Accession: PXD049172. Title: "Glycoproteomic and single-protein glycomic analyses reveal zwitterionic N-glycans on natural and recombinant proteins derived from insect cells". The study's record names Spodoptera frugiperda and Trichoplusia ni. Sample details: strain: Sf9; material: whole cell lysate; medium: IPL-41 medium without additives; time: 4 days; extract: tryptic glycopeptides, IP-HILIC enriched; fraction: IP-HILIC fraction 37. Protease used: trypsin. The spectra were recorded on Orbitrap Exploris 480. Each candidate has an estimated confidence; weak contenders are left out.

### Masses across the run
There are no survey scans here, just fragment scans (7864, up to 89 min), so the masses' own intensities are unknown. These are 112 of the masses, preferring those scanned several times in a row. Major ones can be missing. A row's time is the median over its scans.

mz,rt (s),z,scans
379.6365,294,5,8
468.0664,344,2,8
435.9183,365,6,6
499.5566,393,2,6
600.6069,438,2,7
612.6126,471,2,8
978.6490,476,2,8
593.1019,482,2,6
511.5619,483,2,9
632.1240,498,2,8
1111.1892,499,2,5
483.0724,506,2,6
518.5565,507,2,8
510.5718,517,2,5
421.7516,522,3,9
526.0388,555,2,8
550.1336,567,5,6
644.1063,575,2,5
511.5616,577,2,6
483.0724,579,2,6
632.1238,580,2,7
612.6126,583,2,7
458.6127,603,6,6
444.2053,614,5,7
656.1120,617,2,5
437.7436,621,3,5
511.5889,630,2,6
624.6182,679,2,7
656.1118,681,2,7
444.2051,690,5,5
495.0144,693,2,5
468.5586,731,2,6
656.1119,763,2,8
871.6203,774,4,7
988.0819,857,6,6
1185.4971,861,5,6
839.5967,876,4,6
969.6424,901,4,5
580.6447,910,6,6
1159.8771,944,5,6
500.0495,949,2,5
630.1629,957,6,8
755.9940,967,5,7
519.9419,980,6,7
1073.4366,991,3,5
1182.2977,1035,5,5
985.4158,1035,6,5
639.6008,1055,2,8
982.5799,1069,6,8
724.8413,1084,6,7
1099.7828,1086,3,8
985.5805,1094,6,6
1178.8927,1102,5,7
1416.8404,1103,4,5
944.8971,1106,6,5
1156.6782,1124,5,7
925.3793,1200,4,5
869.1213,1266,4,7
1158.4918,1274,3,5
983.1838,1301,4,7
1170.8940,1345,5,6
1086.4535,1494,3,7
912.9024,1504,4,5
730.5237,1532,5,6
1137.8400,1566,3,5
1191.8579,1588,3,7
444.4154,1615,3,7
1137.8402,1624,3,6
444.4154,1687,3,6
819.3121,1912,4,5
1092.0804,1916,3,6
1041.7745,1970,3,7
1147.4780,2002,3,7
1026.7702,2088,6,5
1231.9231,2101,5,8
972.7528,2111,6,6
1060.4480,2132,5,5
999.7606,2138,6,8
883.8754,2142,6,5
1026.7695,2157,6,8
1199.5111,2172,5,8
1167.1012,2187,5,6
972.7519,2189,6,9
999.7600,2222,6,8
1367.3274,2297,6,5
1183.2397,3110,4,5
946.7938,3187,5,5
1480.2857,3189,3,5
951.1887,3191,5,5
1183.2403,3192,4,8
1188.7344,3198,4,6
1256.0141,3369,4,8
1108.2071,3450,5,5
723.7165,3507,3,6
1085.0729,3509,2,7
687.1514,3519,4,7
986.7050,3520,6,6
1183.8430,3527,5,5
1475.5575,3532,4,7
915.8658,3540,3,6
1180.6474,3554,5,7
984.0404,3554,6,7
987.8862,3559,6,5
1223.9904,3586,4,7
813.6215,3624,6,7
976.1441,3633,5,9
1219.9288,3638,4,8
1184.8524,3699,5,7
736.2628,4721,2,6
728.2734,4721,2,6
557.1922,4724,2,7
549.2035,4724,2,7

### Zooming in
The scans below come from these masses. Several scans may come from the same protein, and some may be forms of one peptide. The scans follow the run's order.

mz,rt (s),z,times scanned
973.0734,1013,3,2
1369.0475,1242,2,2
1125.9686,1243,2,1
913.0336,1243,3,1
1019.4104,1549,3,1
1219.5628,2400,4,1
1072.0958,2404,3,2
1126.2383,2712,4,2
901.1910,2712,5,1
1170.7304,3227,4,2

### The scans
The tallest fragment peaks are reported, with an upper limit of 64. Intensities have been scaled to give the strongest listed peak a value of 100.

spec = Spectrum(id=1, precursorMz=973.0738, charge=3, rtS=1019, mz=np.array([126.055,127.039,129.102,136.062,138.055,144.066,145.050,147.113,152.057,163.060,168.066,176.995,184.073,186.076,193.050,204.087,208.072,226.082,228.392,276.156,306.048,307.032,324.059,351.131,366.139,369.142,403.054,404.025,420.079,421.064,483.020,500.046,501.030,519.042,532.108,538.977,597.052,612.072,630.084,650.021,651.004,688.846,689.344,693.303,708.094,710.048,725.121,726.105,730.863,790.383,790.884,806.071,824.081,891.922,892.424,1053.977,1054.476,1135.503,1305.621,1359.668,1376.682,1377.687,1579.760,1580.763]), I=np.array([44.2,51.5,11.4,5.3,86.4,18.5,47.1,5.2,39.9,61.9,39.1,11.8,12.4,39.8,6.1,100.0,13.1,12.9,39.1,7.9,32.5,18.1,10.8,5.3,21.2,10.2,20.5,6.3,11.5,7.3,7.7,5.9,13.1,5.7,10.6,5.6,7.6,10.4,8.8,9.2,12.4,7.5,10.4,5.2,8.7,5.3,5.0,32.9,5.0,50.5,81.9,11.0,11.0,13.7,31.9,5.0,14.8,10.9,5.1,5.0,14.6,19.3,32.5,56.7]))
Assignment: KKN[+1540.5285]NSDEAVDEK (confidence 0.90)
Source protein: Nibrin (LOC118264526, A0A9R0CXT1)
Fragment assignments:
b2^2 129.10
HexNAc fragment 138.06
HexNAc fragment 144.07
y1 147.11
HexNAc-2H2O 168.07
HexNAc-H2O 186.08
HexNAc 204.09
y2 276.16
HexHexNAc 366.14
Y0^2 688.85
Y0^2 13C 689.34
Y1^2 790.38
Y1^2 13C 790.88
Y2^2 891.92
Y4^2 1053.98
Y0 1376.68
Y0 13C 1377.69
Y1 1579.76
Y1 13C 1580.76

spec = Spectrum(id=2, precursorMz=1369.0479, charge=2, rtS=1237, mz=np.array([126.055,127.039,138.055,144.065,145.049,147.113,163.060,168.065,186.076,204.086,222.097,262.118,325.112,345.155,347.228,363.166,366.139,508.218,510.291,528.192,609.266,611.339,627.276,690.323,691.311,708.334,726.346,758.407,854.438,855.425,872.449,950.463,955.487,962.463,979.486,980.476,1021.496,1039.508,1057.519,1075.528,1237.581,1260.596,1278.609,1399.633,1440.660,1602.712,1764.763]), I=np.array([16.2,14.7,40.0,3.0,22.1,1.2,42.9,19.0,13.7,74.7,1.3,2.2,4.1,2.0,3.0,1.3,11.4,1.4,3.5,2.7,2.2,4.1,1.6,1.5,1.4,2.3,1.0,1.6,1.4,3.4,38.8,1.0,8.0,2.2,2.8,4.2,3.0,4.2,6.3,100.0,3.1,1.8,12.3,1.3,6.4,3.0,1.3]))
Assignment: N[+1864.6342]FTYTVK (confidence 0.90)
Source protein: Vanin-like protein 2 isoform X2 (LOC118274957, A0A9R0DD05)
Fragment assignments:
HexNAc fragment 138.06
HexNAc fragment 144.07
y1 147.11
HexNAc-2H2O 168.07
HexNAc-H2O 186.08
HexNAc 204.09
b2 262.12
b3-18 345.16
y3 347.23
b3 363.17
HexHexNAc 366.14
b4-18 508.22
y4 510.29
Hex2HexNAc 528.19
b5-18 609.27
y5 611.34
b5 627.28
b6-18 708.33
b6 726.35
y6 758.41
Y0 872.45
Y1 1075.53
Y2 1278.61
Y3 1440.66
Y4 1602.71
Y5 1764.76

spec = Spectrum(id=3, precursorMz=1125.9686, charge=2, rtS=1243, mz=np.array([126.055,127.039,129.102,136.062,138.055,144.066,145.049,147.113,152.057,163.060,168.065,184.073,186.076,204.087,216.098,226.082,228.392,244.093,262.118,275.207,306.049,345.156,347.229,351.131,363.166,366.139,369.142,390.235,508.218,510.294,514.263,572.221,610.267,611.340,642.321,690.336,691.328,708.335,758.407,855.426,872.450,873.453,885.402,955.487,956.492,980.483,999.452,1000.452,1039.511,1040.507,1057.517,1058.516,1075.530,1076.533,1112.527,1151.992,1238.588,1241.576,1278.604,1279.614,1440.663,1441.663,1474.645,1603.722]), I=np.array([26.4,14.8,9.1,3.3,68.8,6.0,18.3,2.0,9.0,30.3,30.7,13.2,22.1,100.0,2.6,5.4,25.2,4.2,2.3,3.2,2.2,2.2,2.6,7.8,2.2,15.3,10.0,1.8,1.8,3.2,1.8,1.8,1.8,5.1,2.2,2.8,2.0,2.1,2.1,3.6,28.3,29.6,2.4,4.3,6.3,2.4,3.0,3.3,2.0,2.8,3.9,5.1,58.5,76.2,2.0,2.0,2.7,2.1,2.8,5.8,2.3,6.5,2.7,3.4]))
Assignment: N[+1378.4757]FTYTVK (confidence 0.90)
Source protein: Vanin-like protein 2 isoform X2 (LOC118274957, A0A9R0DD05)
Fragment assignments:
y1-18 129.10
HexNAc fragment 138.06
HexNAc fragment 144.07
y1 147.11
HexNAc-2H2O 168.07
HexNAc-H2O 186.08
HexNAc 204.09
b2 262.12
b3-18 345.16
y3 347.23
b3 363.17
HexHexNAc 366.14
b4-18 508.22
y4 510.29
y5 611.34
b6-18 708.34
y6 758.41
Y0 872.45
Y0 13C 873.45
Y1 1075.53
Y1 13C 1076.53
Y2 1278.60
Y3 1440.66

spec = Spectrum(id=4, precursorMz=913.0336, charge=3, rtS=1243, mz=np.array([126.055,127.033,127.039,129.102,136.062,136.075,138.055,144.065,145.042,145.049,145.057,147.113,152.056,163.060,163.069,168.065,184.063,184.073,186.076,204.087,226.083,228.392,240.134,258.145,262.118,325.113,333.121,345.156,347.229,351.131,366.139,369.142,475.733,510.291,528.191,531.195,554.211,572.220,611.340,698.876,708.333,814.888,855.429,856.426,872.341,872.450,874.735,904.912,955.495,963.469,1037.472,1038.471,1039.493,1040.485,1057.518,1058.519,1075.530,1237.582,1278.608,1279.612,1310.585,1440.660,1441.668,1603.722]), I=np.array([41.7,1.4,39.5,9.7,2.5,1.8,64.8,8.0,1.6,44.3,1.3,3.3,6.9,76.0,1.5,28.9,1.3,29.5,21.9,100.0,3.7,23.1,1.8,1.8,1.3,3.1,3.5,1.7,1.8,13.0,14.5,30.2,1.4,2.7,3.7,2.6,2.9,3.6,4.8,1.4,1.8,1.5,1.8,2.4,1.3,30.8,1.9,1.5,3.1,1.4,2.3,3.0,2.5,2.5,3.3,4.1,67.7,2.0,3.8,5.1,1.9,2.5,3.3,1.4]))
Assignment: N[+1864.6342]FTYTVK (confidence 0.90)
Source protein: Vanin-like protein 2 isoform X2 (LOC118274957, A0A9R0DD05)
Fragment assignments:
y1-18 129.10
imm Y 136.08
HexNAc fragment 138.06
HexNAc fragment 144.07
y1 147.11
HexNAc-2H2O 168.07
HexNAc-H2O 186.08
HexNAc 204.09
b2 262.12
b3-18 345.16
y3 347.23
HexHexNAc 366.14
y4 510.29
Hex2HexNAc 528.19
y5 611.34
b6-18 708.33
Y0 872.45
Y1 1075.53
Y2 1278.61
Y2 13C 1279.61
Y3 1440.66
Y3 13C 1441.67

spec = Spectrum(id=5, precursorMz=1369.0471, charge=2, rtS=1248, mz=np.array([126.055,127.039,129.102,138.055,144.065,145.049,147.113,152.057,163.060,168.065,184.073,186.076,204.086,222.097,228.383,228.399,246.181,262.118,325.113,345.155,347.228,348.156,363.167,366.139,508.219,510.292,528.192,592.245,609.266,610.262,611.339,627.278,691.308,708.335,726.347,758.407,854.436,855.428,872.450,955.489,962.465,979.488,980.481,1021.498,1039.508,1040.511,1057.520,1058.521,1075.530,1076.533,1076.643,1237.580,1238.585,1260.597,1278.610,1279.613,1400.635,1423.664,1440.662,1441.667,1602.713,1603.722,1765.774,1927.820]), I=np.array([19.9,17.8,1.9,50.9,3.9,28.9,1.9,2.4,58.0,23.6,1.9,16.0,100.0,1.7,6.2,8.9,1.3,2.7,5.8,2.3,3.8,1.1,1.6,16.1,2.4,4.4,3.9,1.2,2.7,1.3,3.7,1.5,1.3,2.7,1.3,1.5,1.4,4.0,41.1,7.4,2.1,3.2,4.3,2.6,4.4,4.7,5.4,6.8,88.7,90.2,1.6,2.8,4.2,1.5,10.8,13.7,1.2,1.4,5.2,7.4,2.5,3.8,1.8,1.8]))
Assignment: N[+1864.6342]FTYTVK (confidence 0.90)
Source protein: Vanin-like protein 2 isoform X2 (LOC118274957, A0A9R0DD05)
Fragment assignments:
y1-18 129.10
HexNAc fragment 138.06
HexNAc fragment 144.07
y1 147.11
HexNAc-2H2O 168.07
HexNAc-H2O 186.08
HexNAc 204.09
y2 246.18
b2 262.12
b3-18 345.16
y3 347.23
b3 363.17
HexHexNAc 366.14
b4-18 508.22
y4 510.29
Hex2HexNAc 528.19
b5-18 609.27
y5 611.34
b5 627.28
b6-18 708.34
b6 726.35
y6 758.41
Y0 872.45
Y1 1075.53
Y1 13C 1076.53
Y2 1278.61
Y2 13C 1279.61
Y3 1440.66
Y3 13C 1441.67
Y4 1602.71
Y4 13C 1603.72

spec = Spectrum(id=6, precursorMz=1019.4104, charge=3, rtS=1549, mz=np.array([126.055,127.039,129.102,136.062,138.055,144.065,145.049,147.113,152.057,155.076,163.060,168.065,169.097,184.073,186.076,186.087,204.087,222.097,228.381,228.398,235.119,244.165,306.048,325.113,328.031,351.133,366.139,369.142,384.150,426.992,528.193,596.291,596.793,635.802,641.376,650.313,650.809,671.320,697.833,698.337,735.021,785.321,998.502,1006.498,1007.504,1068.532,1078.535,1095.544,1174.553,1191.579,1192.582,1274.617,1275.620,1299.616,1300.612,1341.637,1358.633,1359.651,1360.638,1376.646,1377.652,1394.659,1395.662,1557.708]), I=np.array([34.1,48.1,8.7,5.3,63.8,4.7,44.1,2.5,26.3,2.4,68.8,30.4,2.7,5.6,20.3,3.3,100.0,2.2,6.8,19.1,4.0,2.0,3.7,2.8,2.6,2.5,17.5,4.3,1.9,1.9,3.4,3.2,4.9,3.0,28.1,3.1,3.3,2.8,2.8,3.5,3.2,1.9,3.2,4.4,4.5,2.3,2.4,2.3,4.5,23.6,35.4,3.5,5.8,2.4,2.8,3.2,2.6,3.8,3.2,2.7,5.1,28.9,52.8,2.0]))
Assignment: N[+1864.6342]ASYDPHLFK (confidence 0.90)
Source protein: Disintegrin and metalloproteinase domain-containing protein 12 isoform X1 (LOC118270259, A0A9R0EXR1)
Fragment assignments:
y1-18 129.10
HexNAc fragment 138.06
HexNAc fragment 144.07
y1 147.11
HexNAc-2H2O 168.07
HexNAc-H2O 186.08
b2 186.09
HexNAc 204.09
internal-PH 235.12
HexHexNAc 366.14
Hex2HexNAc 528.19
Y0^2 596.29
y5 641.38
Y1^2 697.83
Y1^2 13C 698.34
b7 785.32
y8 1006.50
y8 13C 1007.50
Y0 1191.58
Y1 1394.66

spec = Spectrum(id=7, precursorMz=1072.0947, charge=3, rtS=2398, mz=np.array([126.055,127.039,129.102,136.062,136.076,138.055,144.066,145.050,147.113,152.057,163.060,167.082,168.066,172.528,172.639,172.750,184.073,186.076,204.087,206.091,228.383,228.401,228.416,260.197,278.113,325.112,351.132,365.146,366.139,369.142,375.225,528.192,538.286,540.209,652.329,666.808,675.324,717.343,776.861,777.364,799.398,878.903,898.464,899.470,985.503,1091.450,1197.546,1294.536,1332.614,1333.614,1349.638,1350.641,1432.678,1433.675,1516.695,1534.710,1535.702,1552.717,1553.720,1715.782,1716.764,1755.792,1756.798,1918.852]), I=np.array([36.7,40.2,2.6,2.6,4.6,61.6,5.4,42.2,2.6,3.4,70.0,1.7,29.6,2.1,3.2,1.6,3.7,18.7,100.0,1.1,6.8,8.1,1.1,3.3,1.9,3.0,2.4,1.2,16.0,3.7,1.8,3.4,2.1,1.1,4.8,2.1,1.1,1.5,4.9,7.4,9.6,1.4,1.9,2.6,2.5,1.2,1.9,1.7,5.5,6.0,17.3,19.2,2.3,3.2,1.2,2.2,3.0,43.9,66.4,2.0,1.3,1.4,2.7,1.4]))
Assignment: YN[+1864.6342]SSVFNYDIK (confidence 0.90)
Source protein: Transmembrane protein 231 (LOC118273089, A0A2H1V3D2)
Fragment assignments:
y1-18 129.10
imm Y 136.08
HexNAc fragment 138.06
HexNAc fragment 144.07
y1 147.11
HexNAc-2H2O 168.07
HexNAc-H2O 186.08
HexNAc 204.09
y2 260.20
b2 278.11
b3 365.15
HexHexNAc 366.14
y3 375.23
Hex2HexNAc 528.19
y4 538.29
internal-FNYD 540.21
y5 652.33
Y0^2 675.32
Y1^2 776.86
Y1^2 13C 777.36
y6 799.40
y7 898.46
y8 985.50
Y0 1349.64
Y0 13C 1350.64
Y1 1552.72
Y1 13C 1553.72
Y2 1755.79
Y2 13C 1756.80

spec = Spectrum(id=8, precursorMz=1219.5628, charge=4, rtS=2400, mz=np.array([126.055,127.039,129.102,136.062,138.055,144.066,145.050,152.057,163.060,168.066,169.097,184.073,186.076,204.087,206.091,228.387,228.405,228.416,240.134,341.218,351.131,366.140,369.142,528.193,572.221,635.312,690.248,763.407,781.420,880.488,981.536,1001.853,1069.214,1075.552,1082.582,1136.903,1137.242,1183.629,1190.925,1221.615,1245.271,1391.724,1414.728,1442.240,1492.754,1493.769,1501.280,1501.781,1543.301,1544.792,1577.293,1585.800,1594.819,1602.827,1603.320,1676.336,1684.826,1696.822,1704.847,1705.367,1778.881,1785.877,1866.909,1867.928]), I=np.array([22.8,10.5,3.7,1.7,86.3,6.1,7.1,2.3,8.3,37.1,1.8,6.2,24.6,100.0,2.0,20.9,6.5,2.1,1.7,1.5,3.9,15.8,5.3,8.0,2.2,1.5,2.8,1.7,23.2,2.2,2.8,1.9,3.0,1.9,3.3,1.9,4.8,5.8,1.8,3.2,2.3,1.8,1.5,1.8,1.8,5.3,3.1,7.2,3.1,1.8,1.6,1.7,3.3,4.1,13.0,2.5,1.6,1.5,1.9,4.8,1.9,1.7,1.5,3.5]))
Assignment: unidentified

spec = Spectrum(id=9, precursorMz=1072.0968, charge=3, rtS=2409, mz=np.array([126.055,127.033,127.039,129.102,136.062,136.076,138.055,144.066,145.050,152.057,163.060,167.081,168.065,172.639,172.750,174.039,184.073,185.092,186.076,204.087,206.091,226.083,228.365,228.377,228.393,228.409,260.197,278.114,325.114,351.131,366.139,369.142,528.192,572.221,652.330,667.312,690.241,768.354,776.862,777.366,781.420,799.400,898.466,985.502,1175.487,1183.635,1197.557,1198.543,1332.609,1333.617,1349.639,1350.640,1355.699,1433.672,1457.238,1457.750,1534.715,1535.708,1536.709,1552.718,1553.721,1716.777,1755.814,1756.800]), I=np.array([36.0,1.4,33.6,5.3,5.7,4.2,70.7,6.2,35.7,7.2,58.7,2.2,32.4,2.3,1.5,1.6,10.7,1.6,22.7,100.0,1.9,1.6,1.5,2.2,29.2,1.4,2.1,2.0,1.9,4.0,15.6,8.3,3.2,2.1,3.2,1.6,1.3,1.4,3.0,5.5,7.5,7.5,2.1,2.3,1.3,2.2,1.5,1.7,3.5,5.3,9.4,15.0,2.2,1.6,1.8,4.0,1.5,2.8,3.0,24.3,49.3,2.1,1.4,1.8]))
Assignment: YN[+1864.6342]SSVFNYDIK (confidence 0.90)
Source protein: Transmembrane protein 231 (LOC118273089, A0A2H1V3D2)
Fragment assignments:
y1-18 129.10
imm Y 136.08
HexNAc fragment 138.06
HexNAc fragment 144.07
HexNAc-2H2O 168.07
HexNAc-H2O 186.08
HexNAc 204.09
y2 260.20
b2 278.11
HexHexNAc 366.14
Hex2HexNAc 528.19
y5 652.33
Y1^2 776.86
Y1^2 13C 777.37
y6 799.40
y7 898.47
y8 985.50
Y0 1349.64
Y0 13C 1350.64
Y1 1552.72
Y2 1755.81

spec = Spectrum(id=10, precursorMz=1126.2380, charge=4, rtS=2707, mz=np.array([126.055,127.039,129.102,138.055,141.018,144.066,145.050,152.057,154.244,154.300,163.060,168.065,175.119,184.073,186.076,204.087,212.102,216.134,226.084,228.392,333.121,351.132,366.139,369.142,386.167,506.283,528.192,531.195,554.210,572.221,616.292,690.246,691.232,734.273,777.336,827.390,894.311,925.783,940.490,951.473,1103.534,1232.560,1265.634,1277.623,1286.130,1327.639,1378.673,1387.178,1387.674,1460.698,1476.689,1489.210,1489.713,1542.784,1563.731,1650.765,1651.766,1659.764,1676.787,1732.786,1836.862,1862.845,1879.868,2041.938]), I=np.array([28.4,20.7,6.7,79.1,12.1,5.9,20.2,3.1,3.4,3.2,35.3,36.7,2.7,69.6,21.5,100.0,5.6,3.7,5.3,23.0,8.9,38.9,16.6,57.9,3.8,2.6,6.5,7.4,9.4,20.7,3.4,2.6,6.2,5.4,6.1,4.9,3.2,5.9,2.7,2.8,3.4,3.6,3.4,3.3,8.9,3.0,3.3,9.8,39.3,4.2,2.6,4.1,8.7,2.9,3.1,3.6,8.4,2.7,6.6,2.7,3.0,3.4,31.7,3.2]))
Assignment: none found

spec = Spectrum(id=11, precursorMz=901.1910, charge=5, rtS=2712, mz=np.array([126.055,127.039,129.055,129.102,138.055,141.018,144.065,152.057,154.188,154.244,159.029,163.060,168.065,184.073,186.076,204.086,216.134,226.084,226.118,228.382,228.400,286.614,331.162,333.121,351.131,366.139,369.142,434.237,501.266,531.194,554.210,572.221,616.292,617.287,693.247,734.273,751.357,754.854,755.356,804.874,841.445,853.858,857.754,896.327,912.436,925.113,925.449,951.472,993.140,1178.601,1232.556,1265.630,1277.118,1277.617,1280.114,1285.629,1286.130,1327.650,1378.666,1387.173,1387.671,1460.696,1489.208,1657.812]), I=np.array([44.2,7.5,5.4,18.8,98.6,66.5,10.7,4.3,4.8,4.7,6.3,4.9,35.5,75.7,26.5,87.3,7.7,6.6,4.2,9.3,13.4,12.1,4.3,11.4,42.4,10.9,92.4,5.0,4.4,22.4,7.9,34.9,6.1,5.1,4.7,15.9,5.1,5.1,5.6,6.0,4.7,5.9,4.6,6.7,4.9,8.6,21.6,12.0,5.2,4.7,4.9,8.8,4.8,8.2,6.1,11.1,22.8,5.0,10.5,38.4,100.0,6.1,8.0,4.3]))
Assignment: none found

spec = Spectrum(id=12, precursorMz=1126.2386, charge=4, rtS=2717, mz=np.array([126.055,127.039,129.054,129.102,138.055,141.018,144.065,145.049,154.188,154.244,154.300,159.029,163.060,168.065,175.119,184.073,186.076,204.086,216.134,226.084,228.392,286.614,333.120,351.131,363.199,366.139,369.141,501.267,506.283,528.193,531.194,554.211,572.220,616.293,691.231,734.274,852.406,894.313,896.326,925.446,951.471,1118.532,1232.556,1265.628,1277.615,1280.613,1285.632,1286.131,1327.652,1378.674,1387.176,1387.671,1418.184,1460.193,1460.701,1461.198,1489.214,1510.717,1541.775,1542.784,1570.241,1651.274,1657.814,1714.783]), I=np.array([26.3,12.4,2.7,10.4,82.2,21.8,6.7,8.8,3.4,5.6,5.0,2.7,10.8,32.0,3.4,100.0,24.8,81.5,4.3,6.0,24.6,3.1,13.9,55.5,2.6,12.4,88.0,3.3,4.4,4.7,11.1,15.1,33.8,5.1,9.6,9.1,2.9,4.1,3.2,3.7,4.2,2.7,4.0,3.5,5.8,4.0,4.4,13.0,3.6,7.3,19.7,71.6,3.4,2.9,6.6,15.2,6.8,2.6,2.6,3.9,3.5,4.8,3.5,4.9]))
Assignment: unidentified

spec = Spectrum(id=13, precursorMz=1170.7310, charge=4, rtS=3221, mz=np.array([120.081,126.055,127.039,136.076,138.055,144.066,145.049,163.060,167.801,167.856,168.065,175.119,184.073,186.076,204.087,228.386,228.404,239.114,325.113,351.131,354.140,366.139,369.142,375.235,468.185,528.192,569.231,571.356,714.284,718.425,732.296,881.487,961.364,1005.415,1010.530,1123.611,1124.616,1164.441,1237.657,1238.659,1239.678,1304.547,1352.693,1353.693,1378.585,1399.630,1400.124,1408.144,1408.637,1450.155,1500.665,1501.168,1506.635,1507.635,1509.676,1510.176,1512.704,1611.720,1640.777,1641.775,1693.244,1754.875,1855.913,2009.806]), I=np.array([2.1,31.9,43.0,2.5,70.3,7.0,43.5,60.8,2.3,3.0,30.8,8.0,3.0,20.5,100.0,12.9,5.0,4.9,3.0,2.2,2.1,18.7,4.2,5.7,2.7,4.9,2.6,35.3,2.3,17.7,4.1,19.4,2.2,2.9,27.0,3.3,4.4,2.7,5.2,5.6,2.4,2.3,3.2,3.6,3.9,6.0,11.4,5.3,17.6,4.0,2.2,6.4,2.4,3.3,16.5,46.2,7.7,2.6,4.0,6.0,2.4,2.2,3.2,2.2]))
Assignment: THDNTYN[+1864.6342]DTLQC[+57.0215]DNIEYFPVTVR (confidence 0.90)
Source protein: Vanin-like protein 2 isoform X2 (LOC118274957, A0A9R0DD05)
Fragment assignments:
imm F 120.08
imm Y 136.08
HexNAc fragment 138.06
HexNAc fragment 144.07
HexNAc-2H2O 168.07
y1 175.12
HexNAc-H2O 186.08
HexNAc 204.09
b2 239.11
b3 354.14
HexHexNAc 366.14
y3 375.24
b4 468.19
Hex2HexNAc 528.19
b5 569.23
y5 571.36
b6-18 714.28
y6 718.43
b6 732.30
y7 881.49
b8 961.36
y8 1010.53
y9 1123.61
y9 13C 1124.62
y10 1237.66
y10 13C 1238.66
y11 1352.69
y11 13C 1353.69
Y0^2 1408.14
Y1^2 1509.68
Y1^2 13C 1510.18
y12 1512.70
y13 1640.78
y13 13C 1641.78

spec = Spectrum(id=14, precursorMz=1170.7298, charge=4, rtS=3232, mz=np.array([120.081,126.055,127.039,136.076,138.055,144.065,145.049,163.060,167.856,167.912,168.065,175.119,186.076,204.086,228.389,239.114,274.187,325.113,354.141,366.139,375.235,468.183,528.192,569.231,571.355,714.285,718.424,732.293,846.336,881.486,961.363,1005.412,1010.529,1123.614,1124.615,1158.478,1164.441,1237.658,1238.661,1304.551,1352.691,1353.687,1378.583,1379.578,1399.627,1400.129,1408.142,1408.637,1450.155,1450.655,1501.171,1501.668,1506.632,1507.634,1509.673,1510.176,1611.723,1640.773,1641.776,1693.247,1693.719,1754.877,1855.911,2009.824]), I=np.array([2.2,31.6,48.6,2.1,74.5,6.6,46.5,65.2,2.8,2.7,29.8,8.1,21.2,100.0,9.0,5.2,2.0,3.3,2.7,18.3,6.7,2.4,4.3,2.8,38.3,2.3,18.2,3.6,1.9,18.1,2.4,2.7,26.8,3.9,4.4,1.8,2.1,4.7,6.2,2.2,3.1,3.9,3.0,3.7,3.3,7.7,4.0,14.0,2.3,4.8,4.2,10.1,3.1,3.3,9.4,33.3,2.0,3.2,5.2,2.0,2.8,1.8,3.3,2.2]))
Assignment: THDNTYN[+1864.6342]DTLQC[+57.0215]DNIEYFPVTVR (confidence 0.90)
Source protein: Vanin-like protein 2 isoform X2 (LOC118274957, A0A9R0DD05)
Fragment assignments:
imm F 120.08
imm Y 136.08
HexNAc fragment 138.06
HexNAc fragment 144.07
HexNAc-2H2O 168.07
y1 175.12
HexNAc-H2O 186.08
HexNAc 204.09
b2 239.11
y2 274.19
b3 354.14
HexHexNAc 366.14
y3 375.24
b4 468.18
Hex2HexNAc 528.19
b5 569.23
y5 571.36
b6-18 714.29
y6 718.42
b6 732.29
b7 846.34
y7 881.49
b8 961.36
y8 1010.53
y9 1123.61
y9 13C 1124.62
b10-17 1158.48
y10 1237.66
y10 13C 1238.66
y11 1352.69
y11 13C 1353.69
Y0^2 1408.14
Y1^2 1509.67
y13 1640.77
y13 13C 1641.78

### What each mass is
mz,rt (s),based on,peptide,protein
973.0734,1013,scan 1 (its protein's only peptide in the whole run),KKN[+1540.5285]NSDEAVDEK,Nibrin (A0A9R0CXT1) (rests on one peptide)
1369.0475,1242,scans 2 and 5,N[+1864.6342]FTYTVK,Vanin-like protein 2 isoform X2 (A0A9R0DD05)
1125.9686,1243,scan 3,N[+1378.4757]FTYTVK,Vanin-like protein 2 isoform X2 (A0A9R0DD05)
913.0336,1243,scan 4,N[+1864.6342]FTYTVK,Vanin-like protein 2 isoform X2 (A0A9R0DD05)
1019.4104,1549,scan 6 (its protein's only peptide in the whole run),N[+1864.6342]ASYDPHLFK,Disintegrin and metalloproteinase domain-containing protein 12 isoform X1 (A0A9R0EXR1) (rests on one peptide)
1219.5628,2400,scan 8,unknown,-
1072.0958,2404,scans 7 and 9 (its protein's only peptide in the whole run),YN[+1864.6342]SSVFNYDIK,Transmembrane protein 231 (A0A2H1V3D2) (rests on one peptide)
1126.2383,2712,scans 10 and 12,unknown,-
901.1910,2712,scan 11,unknown,-
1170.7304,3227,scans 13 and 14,THDNTYN[+1864.6342]DTLQC[+57.0215]DNIEYFPVTVR,Vanin-like protein 2 isoform X2 (A0A9R0DD05)

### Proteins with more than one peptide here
- Scans 2, 3, 4, 5, 13 and 14: 2 peptides of Vanin-like protein 2 isoform X2 (LOC118274957, A0A9R0DD05). These scans cover residues 416-438 and 448-454 of its 535 residues.